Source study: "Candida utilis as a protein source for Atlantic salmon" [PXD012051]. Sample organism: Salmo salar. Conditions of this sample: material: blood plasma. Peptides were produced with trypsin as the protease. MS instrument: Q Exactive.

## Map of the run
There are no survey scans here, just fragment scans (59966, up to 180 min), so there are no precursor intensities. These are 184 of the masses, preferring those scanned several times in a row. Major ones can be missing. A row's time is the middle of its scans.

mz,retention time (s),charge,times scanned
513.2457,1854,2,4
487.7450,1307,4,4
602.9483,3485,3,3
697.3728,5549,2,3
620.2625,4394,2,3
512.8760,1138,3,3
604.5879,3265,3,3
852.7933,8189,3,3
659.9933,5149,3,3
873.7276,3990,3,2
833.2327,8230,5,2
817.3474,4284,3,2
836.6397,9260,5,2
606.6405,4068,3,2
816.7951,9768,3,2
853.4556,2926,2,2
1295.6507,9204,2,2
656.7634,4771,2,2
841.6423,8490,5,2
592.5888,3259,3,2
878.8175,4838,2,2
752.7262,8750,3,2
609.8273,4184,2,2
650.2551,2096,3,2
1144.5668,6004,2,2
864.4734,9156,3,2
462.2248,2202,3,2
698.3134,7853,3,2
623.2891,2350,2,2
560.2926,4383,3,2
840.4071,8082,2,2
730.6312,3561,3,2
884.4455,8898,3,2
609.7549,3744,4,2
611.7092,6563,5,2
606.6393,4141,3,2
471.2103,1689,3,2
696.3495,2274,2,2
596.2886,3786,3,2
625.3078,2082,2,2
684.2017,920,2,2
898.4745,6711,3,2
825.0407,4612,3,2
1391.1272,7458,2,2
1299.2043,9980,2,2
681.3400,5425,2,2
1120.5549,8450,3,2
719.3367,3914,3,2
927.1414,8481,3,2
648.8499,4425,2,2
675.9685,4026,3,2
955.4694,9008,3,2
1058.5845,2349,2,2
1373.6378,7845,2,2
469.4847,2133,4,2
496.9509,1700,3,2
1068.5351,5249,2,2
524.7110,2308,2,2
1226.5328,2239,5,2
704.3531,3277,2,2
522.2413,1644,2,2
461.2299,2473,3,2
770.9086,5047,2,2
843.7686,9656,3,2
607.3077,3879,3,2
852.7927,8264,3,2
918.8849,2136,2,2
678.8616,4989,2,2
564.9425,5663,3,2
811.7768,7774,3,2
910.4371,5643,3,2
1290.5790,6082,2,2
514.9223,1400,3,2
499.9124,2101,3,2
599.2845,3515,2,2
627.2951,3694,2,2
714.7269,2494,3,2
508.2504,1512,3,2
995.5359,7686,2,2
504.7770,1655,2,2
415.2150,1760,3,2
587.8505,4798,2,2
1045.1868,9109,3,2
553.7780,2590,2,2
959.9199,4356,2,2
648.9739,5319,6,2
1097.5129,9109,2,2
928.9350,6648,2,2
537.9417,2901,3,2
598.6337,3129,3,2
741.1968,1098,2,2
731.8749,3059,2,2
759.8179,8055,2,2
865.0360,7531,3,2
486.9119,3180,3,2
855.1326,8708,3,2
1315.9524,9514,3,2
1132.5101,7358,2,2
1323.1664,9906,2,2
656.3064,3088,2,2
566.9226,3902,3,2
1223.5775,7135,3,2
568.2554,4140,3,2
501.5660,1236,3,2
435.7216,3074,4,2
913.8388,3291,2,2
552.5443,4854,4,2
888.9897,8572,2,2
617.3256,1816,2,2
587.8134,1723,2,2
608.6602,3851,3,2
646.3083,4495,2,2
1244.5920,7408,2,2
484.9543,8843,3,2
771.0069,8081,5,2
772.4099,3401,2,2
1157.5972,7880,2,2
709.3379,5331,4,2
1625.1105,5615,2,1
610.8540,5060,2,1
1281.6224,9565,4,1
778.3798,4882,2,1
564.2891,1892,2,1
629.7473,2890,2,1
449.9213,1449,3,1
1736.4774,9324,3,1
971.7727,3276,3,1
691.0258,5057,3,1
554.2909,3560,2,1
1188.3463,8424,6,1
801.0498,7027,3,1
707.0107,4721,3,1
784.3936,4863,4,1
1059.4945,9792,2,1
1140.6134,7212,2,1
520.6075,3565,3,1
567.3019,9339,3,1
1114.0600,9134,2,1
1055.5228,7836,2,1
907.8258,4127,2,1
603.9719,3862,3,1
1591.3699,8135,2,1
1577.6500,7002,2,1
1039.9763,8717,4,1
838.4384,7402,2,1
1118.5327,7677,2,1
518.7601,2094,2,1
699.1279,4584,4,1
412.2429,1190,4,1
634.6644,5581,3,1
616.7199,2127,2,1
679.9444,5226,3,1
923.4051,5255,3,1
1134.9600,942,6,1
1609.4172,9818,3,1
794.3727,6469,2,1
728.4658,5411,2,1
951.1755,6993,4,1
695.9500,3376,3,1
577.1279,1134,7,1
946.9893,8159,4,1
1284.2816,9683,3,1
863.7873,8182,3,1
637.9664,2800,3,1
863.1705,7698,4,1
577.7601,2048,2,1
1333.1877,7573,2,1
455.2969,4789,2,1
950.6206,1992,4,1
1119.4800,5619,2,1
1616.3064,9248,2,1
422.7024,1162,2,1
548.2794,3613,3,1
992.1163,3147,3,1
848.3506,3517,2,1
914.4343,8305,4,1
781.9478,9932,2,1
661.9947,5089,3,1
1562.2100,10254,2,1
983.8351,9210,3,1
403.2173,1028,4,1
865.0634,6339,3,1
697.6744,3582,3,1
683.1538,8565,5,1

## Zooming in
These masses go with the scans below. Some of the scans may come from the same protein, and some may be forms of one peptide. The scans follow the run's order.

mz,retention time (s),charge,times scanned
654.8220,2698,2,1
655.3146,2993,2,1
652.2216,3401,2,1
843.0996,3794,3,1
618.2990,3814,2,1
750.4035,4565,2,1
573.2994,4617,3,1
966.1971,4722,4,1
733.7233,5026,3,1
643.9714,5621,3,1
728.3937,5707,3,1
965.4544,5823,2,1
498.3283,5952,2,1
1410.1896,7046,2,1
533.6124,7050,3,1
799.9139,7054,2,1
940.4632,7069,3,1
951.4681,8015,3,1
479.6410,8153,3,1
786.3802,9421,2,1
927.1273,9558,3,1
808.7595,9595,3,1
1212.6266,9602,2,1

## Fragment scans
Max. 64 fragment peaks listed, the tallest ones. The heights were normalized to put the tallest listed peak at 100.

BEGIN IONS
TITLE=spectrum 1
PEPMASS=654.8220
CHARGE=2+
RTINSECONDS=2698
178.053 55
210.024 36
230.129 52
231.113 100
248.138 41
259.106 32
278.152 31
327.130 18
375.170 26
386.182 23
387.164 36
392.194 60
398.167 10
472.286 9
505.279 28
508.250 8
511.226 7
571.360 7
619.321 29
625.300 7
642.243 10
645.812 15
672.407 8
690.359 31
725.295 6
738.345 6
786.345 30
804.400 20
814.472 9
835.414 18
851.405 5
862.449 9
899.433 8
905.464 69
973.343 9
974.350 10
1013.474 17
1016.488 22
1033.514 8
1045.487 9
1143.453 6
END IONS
Fragment annotation:
ion	m/z
y2	278.15
y3	392.19
y4	505.28
y5	619.32
y6	690.36
y7	804.40
y9	1033.51
y3-NH3	375.17
y9-NH3	1016.49
y9-H2O++	508.25
b2-NH3	259.11
b3-H2O	386.18
b3-NH3	387.16
b7-H2O	786.35
b8-H2O	899.43
b9-H2O	1013.47
a2	248.14
parent-H2O++	645.81
Peptide call: QFQTNANINMK (firm)
Source protein: CD59 glycoprotein (ly97.3, A0A1S3QTX5)

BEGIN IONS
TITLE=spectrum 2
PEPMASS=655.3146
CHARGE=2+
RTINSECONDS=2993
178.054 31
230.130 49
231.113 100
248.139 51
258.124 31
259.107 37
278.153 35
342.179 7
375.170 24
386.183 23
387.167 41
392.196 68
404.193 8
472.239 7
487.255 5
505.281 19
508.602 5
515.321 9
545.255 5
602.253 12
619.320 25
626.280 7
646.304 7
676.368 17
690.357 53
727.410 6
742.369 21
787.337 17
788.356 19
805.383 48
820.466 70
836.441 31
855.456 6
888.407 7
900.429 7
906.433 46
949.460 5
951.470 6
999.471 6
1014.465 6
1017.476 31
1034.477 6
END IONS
Relative to scan 1, the neutral mass is about 0.99 Da heavier. Shared peaks include scan 1's y2, y3, y4, y5 and y6. Moved by the same mass: scan 1's y7 to 805.38, y9 to 1034.48.
Fragment annotation:
ion	m/z
y2	278.15
y3	392.20
y4	505.28
y5	619.32
y6	690.36
y7	805.38
y8	906.43
y9	1034.48
b3	404.19
y3-NH3	375.17
y7-NH3	788.36
y9-NH3	1017.48
b2-H2O	258.12
b2-NH3	259.11
b3-H2O	386.18
b3-NH3	387.17
b5-H2O	602.25
b7-H2O	787.34
b8-H2O	900.43
b9-H2O	1014.47
a2	248.14
parent-H2O++	646.30
internal NIN	342.18
Peptide call: QFQTN[+0.9840]ANINMK (firm)
Source protein: CD59 glycoprotein (ly97.3, A0A1S3QTX5)

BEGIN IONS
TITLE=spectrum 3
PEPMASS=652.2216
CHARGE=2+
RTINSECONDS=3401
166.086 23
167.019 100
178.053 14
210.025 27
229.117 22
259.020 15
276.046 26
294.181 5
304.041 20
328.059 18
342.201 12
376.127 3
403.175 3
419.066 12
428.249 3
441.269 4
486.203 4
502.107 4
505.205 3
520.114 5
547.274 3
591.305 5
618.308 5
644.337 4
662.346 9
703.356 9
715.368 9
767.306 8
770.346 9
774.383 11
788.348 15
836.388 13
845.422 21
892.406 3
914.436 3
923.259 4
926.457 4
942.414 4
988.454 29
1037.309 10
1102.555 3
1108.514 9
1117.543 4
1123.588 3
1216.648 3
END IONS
Fragment annotation:
ion	m/z
y1	166.09
b2	304.04
b3	419.07
b4	520.11
b7	923.26
b8	1037.31
y6-NH3	767.31
b4-H2O	502.11
a2	276.05
internal C[+57.0215]NT	376.13
internal KC[+57.0215]N	403.18
internal TDKC[+57.0215]	505.21
Peptide call: C[+39.9949]C[+57.0215]DTDKC[+57.0215]NTF (good)
Source protein: CD59 glycoprotein (ly97.3, A0A1S3QTX5)

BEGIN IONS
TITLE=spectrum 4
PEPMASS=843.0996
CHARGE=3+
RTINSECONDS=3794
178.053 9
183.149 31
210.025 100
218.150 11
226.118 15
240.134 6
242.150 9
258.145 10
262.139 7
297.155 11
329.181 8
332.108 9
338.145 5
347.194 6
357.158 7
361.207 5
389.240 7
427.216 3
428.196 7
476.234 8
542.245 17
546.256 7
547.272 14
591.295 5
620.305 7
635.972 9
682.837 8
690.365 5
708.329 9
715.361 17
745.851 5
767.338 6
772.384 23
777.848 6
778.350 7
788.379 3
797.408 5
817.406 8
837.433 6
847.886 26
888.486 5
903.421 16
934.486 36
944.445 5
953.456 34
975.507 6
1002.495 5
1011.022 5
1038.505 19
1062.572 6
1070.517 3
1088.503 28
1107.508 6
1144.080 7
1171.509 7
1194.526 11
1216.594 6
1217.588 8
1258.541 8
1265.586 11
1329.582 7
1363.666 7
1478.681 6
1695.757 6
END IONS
Fragment annotation:
ion	m/z
y3	389.24
y5	591.30
y6	690.37
y7	837.43
y8	934.49
y9	1062.57
b2	242.15
b6	708.33
b13++	797.41
y2-H2O	258.15
Peptide call: IQEHAEKIQEQMKPFVSDIEK (good)
Source protein: Type-4 ice-structuring protein LS-12 (AFP4, B5XDA4)

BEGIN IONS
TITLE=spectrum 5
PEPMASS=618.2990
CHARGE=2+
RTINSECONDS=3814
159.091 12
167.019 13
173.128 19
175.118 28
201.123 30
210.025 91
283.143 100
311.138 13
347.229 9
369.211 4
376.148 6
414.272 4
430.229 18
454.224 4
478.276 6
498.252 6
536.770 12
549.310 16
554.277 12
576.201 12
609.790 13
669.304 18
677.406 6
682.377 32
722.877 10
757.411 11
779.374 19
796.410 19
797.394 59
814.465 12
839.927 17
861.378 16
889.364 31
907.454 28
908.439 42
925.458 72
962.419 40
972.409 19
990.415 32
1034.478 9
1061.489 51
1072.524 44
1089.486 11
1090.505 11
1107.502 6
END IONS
Fragment annotation:
ion	m/z
y3	347.23
y4	498.25
y6	682.38
y7	797.39
y8	925.46
y9	1072.52
y9++	536.77
b2	311.14
b7	889.36
b8	990.42
b9	1089.49
y8-H2O	907.45
y8-NH3	908.44
y8-H2O++	454.22
b8-H2O	972.41
a2	283.14
a7	861.38
a8	962.42
a9	1061.49
parent-NH3++	609.79
internal TV-CO	173.13
internal TV	201.12
Peptide call: YFQDAIETVK + a sodium ion in place of a proton (+21.982 Da) (site open) (good)
Source protein: Type-4 ice-structuring protein LS-12 (AFP4, B5XDA4)

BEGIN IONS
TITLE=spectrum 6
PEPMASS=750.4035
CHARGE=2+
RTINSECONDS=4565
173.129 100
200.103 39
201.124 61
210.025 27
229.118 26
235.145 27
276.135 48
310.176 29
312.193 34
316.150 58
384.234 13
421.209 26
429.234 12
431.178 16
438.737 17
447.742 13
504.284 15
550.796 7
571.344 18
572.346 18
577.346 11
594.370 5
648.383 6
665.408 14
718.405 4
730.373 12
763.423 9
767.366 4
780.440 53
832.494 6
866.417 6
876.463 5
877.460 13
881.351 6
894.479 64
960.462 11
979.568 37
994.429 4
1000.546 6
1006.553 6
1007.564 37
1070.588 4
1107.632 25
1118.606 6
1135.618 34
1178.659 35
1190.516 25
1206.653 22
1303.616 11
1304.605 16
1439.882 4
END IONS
Fragment annotation:
ion	m/z
b3	384.23
b5	594.37
b6	665.41
b7	780.44
b8	894.48
b8++	447.74
b9	1007.56
b9++	504.28
b10	1135.62
b11	1206.65
y2-H2O	276.14
b5-NH3	577.35
b6-NH3	648.38
b8-H2O	876.46
b8-NH3	877.46
b8-H2O++	438.74
b10-NH3	1118.61
a9	979.57
a10	1107.63
a11	1178.66
Peptide call: QVRPIADNLQAQF (firm)
Source protein: Type-4 ice-structuring protein LS-12 (AFP4, B5XDA4)

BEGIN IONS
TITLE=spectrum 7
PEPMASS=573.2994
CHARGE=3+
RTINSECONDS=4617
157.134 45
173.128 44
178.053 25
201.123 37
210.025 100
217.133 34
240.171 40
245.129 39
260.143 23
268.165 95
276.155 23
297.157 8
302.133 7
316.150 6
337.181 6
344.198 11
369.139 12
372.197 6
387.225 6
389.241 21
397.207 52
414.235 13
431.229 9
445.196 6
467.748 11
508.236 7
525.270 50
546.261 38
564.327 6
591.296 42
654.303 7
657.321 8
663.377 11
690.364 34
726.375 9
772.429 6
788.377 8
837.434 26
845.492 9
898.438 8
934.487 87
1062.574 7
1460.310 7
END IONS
Relative to scan 4, this peptide measures about 809.40 Da lighter. Recurring here: that scan's y3, y5, y6, y7, y8 and y9.
Fragment annotation:
ion	m/z
y2	276.16
y3	389.24
y5	591.30
y6	690.36
y7	837.43
y8	934.49
y8++	467.75
y9	1062.57
b2	268.17
b3	397.21
b4	525.27
b4-NH3	508.24
a2	240.17
internal PF-CO	217.13
internal PF	245.13
internal MK	260.14
internal VSD	302.13
internal SDI	316.15
internal PFV	344.20
internal PFVS	431.23
Peptide call: [+26.0157]-IQEQMKPFVSDIEK (good)
Source protein: Type-4 ice-structuring protein LS-12 (AFP4, B5XDA4)

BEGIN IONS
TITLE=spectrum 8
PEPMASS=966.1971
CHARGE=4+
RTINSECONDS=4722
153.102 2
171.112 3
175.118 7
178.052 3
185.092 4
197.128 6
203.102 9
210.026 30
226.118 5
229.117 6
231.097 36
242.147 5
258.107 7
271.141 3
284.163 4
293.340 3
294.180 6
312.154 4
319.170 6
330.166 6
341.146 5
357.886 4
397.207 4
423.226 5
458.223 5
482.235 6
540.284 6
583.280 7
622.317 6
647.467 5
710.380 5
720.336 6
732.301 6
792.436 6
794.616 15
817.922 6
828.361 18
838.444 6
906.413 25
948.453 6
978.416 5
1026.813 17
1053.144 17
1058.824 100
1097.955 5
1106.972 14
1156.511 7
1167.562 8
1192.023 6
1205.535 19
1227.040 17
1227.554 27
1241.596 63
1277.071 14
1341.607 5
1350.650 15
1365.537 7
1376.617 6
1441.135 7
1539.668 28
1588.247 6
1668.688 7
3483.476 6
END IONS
Fragment annotation:
ion	m/z
y1	175.12
y3	319.17
y4	482.24
y5	583.28
y6	720.34
y7	906.41
y10	1205.54
y11	1365.54
y14	1668.69
y19++	1106.97
y20++	1156.51
y21++	1192.02
y22++	1227.55
y23++	1277.07
y25++	1376.62
y26++	1441.14
y29+++	1058.82
b2	231.10
b3	330.17
y19-H2O++	1097.96
b3-H2O	312.15
a2	203.10
internal VA	171.11
internal PS	185.09
internal PV	197.13
internal EV	229.12
internal EQ	258.11
internal PPV	294.18
internal PVEA	397.21
internal PPVE	423.23
internal VEQT	458.22
internal PPVEAQ	622.32
Peptide call: TEVEQTPPVEAQVAAVQ[+0.9840]EGTKESSC[+57.0215]PSDWHTYGSR (tentative)
Source protein: Ladderlectin (LOC106590962, A0ABM3EDF1), if the peptide is right

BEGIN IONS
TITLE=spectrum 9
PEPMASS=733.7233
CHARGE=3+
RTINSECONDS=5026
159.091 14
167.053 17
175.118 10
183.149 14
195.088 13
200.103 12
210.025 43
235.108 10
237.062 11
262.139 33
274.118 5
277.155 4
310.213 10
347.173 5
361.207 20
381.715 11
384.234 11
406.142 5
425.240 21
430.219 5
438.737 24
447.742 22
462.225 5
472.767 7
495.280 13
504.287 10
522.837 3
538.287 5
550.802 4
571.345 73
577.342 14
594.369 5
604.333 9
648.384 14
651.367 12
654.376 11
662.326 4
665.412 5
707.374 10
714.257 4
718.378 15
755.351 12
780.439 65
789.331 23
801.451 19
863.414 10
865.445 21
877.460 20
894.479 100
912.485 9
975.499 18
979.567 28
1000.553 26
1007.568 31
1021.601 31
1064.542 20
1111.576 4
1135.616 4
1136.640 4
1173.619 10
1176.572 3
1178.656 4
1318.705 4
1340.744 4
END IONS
Against scan 6, the neutral mass is about 699.36 Da heavier. Shared peaks include that scan's b5, b6, b7, b8, b8++, b9, b9++ and b10.
Fragment annotation:
ion	m/z
y2	262.14
y3	361.21
y5	571.35
y6	718.38
y7	865.45
y9	1064.54
b3	384.23
b5	594.37
b6	665.41
b7	780.44
b8	894.48
b8++	447.74
b9	1007.57
b9++	504.29
b10	1135.62
y6-CH4SO	654.38
y7-CH4SO	801.45
y8-H2O	975.50
b5-NH3	577.34
b6-NH3	648.38
b7-H2O++	381.72
b8-NH3	877.46
b8-H2O++	438.74
b9-H2O++	495.28
a9	979.57
internal QA	200.10
internal PLV	310.21
internal AQF	347.17
internal PLVD	425.24
Peptide call: QVRPIADNLQAQFM[+15.9949]PLVDK (firm)
Source protein: Type-4 ice-structuring protein LS-12 (AFP4, B5XDA4)

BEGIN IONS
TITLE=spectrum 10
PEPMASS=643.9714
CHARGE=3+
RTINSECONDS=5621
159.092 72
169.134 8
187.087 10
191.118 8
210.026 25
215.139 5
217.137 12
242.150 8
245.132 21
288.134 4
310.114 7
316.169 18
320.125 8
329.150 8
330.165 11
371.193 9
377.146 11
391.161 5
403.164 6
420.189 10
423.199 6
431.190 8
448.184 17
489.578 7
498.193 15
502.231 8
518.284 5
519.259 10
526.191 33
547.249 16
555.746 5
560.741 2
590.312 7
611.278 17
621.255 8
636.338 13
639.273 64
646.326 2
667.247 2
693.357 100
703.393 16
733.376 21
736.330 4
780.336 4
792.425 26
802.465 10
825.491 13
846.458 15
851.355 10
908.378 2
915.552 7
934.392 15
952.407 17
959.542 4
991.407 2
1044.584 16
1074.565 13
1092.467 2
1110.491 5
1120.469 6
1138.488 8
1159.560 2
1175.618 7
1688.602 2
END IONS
Fragment annotation:
ion	m/z
y6	636.34
y7	693.36
y8	792.43
y12++	646.33
b5	526.19
b6	639.27
b7	736.33
b8	851.36
b9	952.41
b10	1138.49
b6-H2O	621.26
b9-H2O	934.39
b10-H2O	1120.47
b10-H2O++	560.74
a5	498.19
a6	611.28
a10	1110.49
internal TW	288.13
internal N[+0.9840]GH	310.11
internal GFD	320.13
internal GGFD	377.15
internal GFDA	391.16
internal DTW	403.16
internal N[+0.9840]GHL	423.20
internal DTWV	502.23
W immonium	159.09
Peptide call: DTN[+0.9840]GHLPDTWVGGFDAVK (good)
Source protein: Ladderlectin (LOC106590962, A0ABM3EDF1)

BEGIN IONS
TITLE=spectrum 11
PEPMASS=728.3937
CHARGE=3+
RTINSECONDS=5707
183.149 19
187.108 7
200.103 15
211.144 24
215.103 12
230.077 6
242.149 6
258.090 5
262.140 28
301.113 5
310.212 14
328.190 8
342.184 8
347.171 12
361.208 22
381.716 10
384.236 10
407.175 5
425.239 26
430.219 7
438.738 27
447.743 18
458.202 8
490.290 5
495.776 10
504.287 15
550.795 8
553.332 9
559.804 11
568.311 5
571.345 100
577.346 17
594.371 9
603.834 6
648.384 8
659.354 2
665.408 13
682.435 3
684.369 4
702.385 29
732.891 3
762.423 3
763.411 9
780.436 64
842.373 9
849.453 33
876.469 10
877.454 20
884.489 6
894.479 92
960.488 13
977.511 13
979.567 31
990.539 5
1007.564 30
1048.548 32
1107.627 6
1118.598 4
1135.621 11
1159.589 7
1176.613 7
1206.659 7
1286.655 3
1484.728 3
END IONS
Against scan 9, the neutral mass is about 15.99 Da lighter. Shared peaks include that scan's b8, b8++, b9, b9++, b10, y2, y3 and y5. Shifted by that mass: that scan's y6 to 702.39, y7 to 849.45, y9 to 1048.55.
Fragment annotation:
ion	m/z
y2	262.14
y3	361.21
y5	571.35
y6	702.39
y7	849.45
y8	977.51
y9	1048.55
y10	1176.61
b3	384.24
b5	594.37
b6	665.41
b7	780.44
b8	894.48
b8++	447.74
b9	1007.56
b9++	504.29
b10	1135.62
b10++	568.31
b11	1206.66
b11++	603.83
y5-H2O	553.33
y6-H2O	684.37
y8-NH3	960.49
y10-NH3	1159.59
b5-NH3	577.35
b6-NH3	648.38
b7-H2O	762.42
b7-NH3	763.41
b7-H2O++	381.72
b8-H2O	876.47
b8-NH3	877.45
b8-H2O++	438.74
b9-NH3	990.54
b9-NH3++	495.78
b10-NH3	1118.60
b10-NH3++	559.80
b12-NH3++	659.35
a9	979.57
a10	1107.63
internal PI-CO	183.15
internal VD-CO	187.11
internal QA	200.10
internal PI	211.14
internal VD	215.10
internal DN	230.08
internal LQ	242.15
internal ADN	301.11
internal PLV	310.21
internal MPL	342.18
internal AQF	347.17
internal QFM	407.18
internal PLVD	425.24
Peptide call: QVRPIADNLQAQFMPLVDK (firm)
Source protein: Type-4 ice-structuring protein LS-12 (AFP4, B5XDA4)

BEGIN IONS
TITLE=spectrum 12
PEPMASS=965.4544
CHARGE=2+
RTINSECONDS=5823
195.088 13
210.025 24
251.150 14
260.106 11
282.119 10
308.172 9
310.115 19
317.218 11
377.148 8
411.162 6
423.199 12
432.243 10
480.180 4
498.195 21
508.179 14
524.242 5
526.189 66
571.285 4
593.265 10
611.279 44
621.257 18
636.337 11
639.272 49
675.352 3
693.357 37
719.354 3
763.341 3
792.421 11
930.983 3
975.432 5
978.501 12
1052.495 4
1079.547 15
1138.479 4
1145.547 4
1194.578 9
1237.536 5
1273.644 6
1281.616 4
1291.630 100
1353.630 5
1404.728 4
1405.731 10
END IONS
The same neutral mass as scan 10, at another charge, but 3 min later. Recurring here: scan 10's b5, b6, b10, y6, y7 and y8.
Fragment annotation:
ion	m/z
y3	317.22
y4	432.24
y6	636.34
y7	693.36
y8	792.42
y9	978.50
y10	1079.55
y11	1194.58
y12	1291.63
y13	1404.73
b5	526.19
b6	639.27
b10	1138.48
b11	1237.54
y7-H2O	675.35
b5-H2O	508.18
b6-H2O	621.26
a5	498.20
a6	611.28
internal GH	195.09
internal HL	251.15
internal GHL	308.17
internal N[+0.9840]GH	310.12
internal GGFD	377.15
internal TN[+0.9840]GH	411.16
internal N[+0.9840]GHL	423.20
Peptide call: DTN[+0.9840]GHLPDTWVGGFDAVK (good)
Source protein: Ladderlectin (LOC106590962, A0ABM3EDF1)

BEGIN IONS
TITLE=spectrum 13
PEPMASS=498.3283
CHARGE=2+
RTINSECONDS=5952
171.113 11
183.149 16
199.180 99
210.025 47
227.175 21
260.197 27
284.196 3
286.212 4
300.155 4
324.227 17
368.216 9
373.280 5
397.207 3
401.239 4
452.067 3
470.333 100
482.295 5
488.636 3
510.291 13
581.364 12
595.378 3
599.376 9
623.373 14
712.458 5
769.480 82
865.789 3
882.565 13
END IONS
Fragment annotation:
ion	m/z
y2	260.20
y3	373.28
y4	470.33
y5	599.38
y6	712.46
y7	769.48
y8	882.57
b2	227.18
b3	284.20
b6	623.37
y5-H2O	581.36
a2	199.18
a6	595.38
internal LG	171.11
internal GLE	300.16
internal PLL	324.23
internal GLEP	397.21
Peptide call: LLGLEPLLK (firm)
Source protein: Ladderlectin (LOC106590962, A0ABM3EDF1)

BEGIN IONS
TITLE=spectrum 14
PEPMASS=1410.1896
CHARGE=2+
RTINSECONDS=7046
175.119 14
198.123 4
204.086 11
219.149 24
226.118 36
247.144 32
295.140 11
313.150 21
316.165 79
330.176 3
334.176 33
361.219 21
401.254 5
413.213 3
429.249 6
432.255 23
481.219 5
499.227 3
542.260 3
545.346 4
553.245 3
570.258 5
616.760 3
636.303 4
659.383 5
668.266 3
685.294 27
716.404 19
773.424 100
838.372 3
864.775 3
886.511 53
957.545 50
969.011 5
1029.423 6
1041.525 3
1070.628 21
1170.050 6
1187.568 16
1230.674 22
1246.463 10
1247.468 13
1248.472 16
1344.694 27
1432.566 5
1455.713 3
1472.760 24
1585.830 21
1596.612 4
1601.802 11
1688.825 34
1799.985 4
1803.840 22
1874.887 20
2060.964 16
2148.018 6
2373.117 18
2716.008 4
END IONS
Fragment annotation:
ion	m/z
y1	175.12
y3	361.22
y4	432.26
y5	545.35
y6	659.38
y7	716.40
y8	773.42
y9	886.51
y10	957.55
y11	1070.63
y12	1230.67
y13	1344.69
y14	1472.76
y15	1601.80
y16	1688.83
y17	1803.84
y18	1874.89
y19	2060.96
y20	2148.02
y22	2373.12
b2	247.14
b3	334.18
y14-NH3	1455.71
b3-H2O	316.17
b4-H2O	429.25
a2	219.15
internal PQ-CO	198.12
internal PQ	226.12
internal PQS-H2O	295.14
internal PQS	313.15
internal PQSW	499.23
internal PQSWAD	685.29
Peptide call: FVSIPQSWADSEQNC[+57.0215]LALGGNLASVR (firm)
Source protein: Ladderlectin (LOC106590962, A0ABM3EDF1)

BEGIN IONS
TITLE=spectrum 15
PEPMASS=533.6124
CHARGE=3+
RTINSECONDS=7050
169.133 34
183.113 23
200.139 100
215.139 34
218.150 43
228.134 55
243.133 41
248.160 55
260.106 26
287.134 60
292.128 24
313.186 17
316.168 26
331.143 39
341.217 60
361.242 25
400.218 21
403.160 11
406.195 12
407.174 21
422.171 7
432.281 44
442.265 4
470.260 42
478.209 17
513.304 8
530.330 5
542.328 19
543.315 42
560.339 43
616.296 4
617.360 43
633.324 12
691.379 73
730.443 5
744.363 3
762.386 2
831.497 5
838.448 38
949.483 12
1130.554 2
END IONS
Fragment annotation:
ion	m/z
y2	248.16
y3	361.24
y4	432.28
y5	560.34
y6	691.38
y7	838.45
b2	228.13
b3	341.22
b4	470.26
b5	633.32
y5-H2O	542.33
y5-NH3	543.32
y8-NH3	949.48
b5-NH3	616.30
a2	200.14
a4	442.27
internal LT	215.14
internal LE	243.13
internal MQ	260.11
internal YQ	292.13
internal QAL	313.19
internal MQA	331.14
internal LEY	406.20
internal QFM	407.17
internal FMQA	478.21
Peptide call: NLLEYQFMQALTK (firm)
Source protein: Ladderlectin (LOC106590962, A0ABM3EDF1)

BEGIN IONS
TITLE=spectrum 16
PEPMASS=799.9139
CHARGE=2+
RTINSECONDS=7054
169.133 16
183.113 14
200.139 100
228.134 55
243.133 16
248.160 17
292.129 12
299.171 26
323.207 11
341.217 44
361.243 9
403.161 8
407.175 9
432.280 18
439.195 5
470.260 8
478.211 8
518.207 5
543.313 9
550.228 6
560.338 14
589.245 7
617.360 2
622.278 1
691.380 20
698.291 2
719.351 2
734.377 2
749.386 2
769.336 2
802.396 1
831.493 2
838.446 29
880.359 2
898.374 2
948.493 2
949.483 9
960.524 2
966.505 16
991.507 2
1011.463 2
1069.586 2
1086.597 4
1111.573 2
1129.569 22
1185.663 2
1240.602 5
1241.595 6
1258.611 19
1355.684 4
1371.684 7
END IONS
The same neutral mass as scan 15, at another charge and at about the same time. Shared peaks include scan 15's b3, b4, y2, y3, y4, y5, y6 and y7.
Fragment annotation:
ion	m/z
y2	248.16
y3	361.24
y4	432.28
y5	560.34
y6	691.38
y7	838.45
y8	966.51
y9	1129.57
y10	1258.61
y11	1371.68
b2	228.13
b3	341.22
b4	470.26
y5-NH3	543.31
y8-H2O	948.49
y8-NH3	949.48
y10-H2O	1240.60
y10-NH3	1241.60
y12-NH3++	734.38
b3-H2O	323.21
a2	200.14
internal LE	243.13
internal YQ	292.13
internal QFM	407.18
internal YQF	439.20
internal FMQA	478.21
Peptide call: NLLEYQFMQALTK (firm)
Source protein: Ladderlectin (LOC106590962, A0ABM3EDF1)

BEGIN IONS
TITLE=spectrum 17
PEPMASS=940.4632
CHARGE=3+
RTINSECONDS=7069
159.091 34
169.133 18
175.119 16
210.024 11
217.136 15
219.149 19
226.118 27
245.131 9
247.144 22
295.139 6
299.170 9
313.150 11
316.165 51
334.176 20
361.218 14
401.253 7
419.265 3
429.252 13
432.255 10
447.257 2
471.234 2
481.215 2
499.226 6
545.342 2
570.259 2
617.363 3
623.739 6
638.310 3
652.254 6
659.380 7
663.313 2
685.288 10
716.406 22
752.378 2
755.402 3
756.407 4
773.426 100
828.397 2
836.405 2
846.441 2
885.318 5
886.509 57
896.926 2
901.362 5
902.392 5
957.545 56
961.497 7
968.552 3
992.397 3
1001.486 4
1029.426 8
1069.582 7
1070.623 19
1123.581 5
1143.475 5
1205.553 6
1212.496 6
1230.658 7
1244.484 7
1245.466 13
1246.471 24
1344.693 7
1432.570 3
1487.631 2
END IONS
Same neutral mass as scan 14, at another charge and at about the same time. The peaks in common include that scan's y6, y7, y8, y9, y10, y11, y12 and y13.
Fragment annotation:
ion	m/z
y1	175.12
y3	361.22
y4	432.26
y5	545.34
y6	659.38
y7	716.41
y8	773.43
y9	886.51
y10	957.55
y11	1070.62
y12	1230.66
y13	1344.69
b2	247.14
b3	334.18
b4	447.26
y8-NH3	756.41
y16-NH3++	836.41
b3-H2O	316.17
b4-H2O	429.25
a2	219.15
a4	419.27
internal PQ	226.12
internal PQS-H2O	295.14
internal NLA	299.17
internal PQS	313.15
internal PQSW	499.23
internal PQSWAD	685.29
W immonium	159.09
Peptide call: FVSIPQSWADSEQNC[+57.0215]LALGGNLASVR (firm)
Source protein: Ladderlectin (LOC106590962, A0ABM3EDF1)

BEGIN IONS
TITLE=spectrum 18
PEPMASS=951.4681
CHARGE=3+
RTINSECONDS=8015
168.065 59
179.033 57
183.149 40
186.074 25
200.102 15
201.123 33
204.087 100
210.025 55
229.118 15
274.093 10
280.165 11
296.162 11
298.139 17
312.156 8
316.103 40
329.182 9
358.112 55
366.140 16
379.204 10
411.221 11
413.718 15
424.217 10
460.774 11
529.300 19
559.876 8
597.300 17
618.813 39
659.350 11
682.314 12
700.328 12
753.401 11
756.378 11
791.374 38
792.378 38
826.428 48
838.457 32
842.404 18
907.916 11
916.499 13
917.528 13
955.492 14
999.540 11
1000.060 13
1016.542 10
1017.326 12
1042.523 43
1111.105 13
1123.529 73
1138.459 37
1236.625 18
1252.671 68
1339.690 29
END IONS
Fragment annotation: no ion series assigned
Peptide call: no peptide assigned

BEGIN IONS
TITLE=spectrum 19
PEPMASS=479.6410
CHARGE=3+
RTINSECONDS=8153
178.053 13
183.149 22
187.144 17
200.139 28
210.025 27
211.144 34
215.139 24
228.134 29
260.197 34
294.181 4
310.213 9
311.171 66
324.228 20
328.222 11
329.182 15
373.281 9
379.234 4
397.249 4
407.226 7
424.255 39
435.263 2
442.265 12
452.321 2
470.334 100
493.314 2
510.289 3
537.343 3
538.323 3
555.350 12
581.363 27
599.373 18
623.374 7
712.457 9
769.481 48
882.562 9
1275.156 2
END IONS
Compared with scan 13, the neutral mass is about 441.26 Da heavier. Shared peaks include scan 13's y2, y3, y4, y5, y6, y7 and y8.
Fragment annotation:
ion	m/z
y2	260.20
y3	373.28
y3++	187.14
y4	470.33
y5	599.37
y6	712.46
y7	769.48
y8	882.56
b2	228.13
b3	329.18
b4	442.27
b5	555.35
y4-H2O	452.32
y5-H2O	581.36
b3-H2O	311.17
b4-H2O	424.26
b5-H2O	537.34
b5-NH3	538.32
a2	200.14
internal PL-CO	183.15
internal PL	211.14
internal LT	215.14
internal LTL-H2O	310.21
internal PLL	324.23
internal LTL	328.22
Peptide call: NLTLLLGLEPLLK (firm)
Source protein: Ladderlectin (LOC106590962, A0ABM3EDF1)

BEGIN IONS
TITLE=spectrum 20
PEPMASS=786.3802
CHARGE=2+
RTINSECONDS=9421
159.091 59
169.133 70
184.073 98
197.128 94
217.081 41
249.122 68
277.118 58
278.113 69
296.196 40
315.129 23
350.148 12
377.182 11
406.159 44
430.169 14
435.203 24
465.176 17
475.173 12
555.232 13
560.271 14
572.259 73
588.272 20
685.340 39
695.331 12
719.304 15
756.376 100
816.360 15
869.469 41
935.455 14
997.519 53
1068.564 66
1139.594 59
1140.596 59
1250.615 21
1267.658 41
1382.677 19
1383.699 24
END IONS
Fragment annotation: no ion series assigned
Peptide call: no reliable match

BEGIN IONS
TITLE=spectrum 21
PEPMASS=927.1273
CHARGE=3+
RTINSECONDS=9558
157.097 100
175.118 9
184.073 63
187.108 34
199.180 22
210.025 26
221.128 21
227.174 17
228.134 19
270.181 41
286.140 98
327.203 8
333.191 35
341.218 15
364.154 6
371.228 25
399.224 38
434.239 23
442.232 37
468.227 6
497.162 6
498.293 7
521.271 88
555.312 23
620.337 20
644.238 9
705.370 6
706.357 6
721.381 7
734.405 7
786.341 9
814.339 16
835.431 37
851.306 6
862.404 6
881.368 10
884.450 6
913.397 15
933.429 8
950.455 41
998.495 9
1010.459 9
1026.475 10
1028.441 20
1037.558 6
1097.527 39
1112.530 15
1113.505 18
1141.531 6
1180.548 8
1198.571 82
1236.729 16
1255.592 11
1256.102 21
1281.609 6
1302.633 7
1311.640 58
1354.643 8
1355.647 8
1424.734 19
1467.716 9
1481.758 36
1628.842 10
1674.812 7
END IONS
Fragment annotation: no ion series assigned
Peptide call: none found

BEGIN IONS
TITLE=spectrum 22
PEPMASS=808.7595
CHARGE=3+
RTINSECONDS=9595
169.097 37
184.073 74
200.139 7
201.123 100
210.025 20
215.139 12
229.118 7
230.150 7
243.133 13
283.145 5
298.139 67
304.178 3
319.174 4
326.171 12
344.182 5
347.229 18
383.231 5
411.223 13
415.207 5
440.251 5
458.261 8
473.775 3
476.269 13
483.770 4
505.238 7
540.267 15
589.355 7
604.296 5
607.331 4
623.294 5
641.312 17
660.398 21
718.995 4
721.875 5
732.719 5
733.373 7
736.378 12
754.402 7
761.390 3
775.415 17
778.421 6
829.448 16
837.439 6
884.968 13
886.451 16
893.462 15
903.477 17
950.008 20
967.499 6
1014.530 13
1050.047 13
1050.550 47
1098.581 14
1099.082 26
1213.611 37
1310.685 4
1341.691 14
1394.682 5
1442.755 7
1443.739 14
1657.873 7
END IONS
Fragment annotation:
ion	m/z
y3	347.23
y4	476.27
y5	589.36
y6	660.40
y7	775.42
y8	903.48
y9	1050.55
y10	1213.61
y11	1341.69
y12	1442.76
y12++	721.88
y13++	778.42
y15++	893.46
y16++	950.01
y17++	1014.53
y18++	1050.05
y19++	1098.58
y19+++	732.72
b2	229.12
b3	326.17
b13++	761.39
y4-H2O	458.26
y8-NH3	886.45
y15-NH3++	884.97
a2	201.12
internal PA	169.10
internal TL	215.14
internal TK	230.15
internal EI	243.13
internal PAE	298.14
internal IET	344.18
internal IPAE	411.22
internal PAEIE	540.27
internal PAEIET	641.31
y19++ 13C	1099.08
Peptide call: DIPAEIETLTKYFQDAIETVK (firm)
Source protein: Type-4 ice-structuring protein LS-12 (AFP4, B5XDA4)

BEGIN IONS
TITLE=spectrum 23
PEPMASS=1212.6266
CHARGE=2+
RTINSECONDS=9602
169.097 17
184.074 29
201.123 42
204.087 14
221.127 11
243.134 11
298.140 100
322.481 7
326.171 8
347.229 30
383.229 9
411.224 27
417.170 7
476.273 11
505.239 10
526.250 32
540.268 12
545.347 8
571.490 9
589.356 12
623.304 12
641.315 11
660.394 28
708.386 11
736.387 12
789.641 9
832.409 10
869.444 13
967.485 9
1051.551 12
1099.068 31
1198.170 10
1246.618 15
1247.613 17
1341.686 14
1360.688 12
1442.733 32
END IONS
Same neutral mass as scan 22, at another charge and at about the same time. The peaks in common include scan 22's b3, y3, y4, y5 and y6.
Fragment annotation:
ion	m/z
y3	347.23
y4	476.27
y5	589.36
y6	660.39
b3	326.17
b5	526.25
a2	201.12
internal PAE	298.14
internal IPAE	411.22
internal PAEIE	540.27
internal PAEIET	641.32
Peptide call: DIPAEIETLTKYFQDAIETVK (good)
Source protein: Type-4 ice-structuring protein LS-12 (AFP4, B5XDA4)

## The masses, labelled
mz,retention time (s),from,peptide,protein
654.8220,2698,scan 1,QFQTNANINMK,ly97.3
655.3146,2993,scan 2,QFQTN[+0.9840]ANINMK,ly97.3
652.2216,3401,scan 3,C[+39.9949]C[+57.0215]DTDKC[+57.0215]NTF,ly97.3
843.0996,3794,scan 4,IQEHAEKIQEQMKPFVSDIEK,AFP4
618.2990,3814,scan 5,"YFQDAIETVK plus a sodium ion in place of a proton (+21.982 Da), site not determined",AFP4
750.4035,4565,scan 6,QVRPIADNLQAQF,AFP4
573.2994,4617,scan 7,[+26.0157]-IQEQMKPFVSDIEK,AFP4
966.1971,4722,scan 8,TEVEQTPPVEAQVAAVQ[+0.9840]EGTKESSC[+57.0215]PSDWHTYGSR (only a guess),"Ladderlectin (A0ABM3EDF1), if the peptide is right"
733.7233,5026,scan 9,QVRPIADNLQAQFM[+15.9949]PLVDK,AFP4
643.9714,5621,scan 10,DTN[+0.9840]GHLPDTWVGGFDAVK,Ladderlectin (A0ABM3EDF1)
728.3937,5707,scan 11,QVRPIADNLQAQFMPLVDK,AFP4
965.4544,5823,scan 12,DTN[+0.9840]GHLPDTWVGGFDAVK,Ladderlectin (A0ABM3EDF1)
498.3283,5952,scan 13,LLGLEPLLK,Ladderlectin (A0ABM3EDF1)
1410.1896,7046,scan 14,FVSIPQSWADSEQNC[+57.0215]LALGGNLASVR,Ladderlectin (A0ABM3EDF1)
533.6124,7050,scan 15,NLLEYQFMQALTK,Ladderlectin (A0ABM3EDF1)
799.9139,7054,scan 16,NLLEYQFMQALTK,Ladderlectin (A0ABM3EDF1)
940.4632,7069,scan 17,FVSIPQSWADSEQNC[+57.0215]LALGGNLASVR,Ladderlectin (A0ABM3EDF1)
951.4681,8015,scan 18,unknown,-
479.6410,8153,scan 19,NLTLLLGLEPLLK,Ladderlectin (A0ABM3EDF1)
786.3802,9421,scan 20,unknown,-
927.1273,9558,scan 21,unknown,-
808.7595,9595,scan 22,DIPAEIETLTKYFQDAIETVK,AFP4
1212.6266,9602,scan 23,DIPAEIETLTKYFQDAIETVK,AFP4

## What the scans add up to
- Scans 1, 2 and 3: 2 peptides of CD59 glycoprotein (ly97.3, A0A1S3QTX5). These scans cover residues 72-92 of its 92 residues.
- Scans 4, 5, 6, 7, 9, 11, 22 and 23: 6 peptides of Type-4 ice-structuring protein LS-12 (AFP4, B5XDA4). These scans cover residues 26-46 and 72-111 of its 145 residues.
- Scans 10, 12, 13, 14, 15, 16, 17 and 19: 5 peptides of Ladderlectin (LOC106590962, A0ABM3EDF1). These scans cover residues 20-32 and 71-127 of its 186 residues. Scan 8 may belong here too.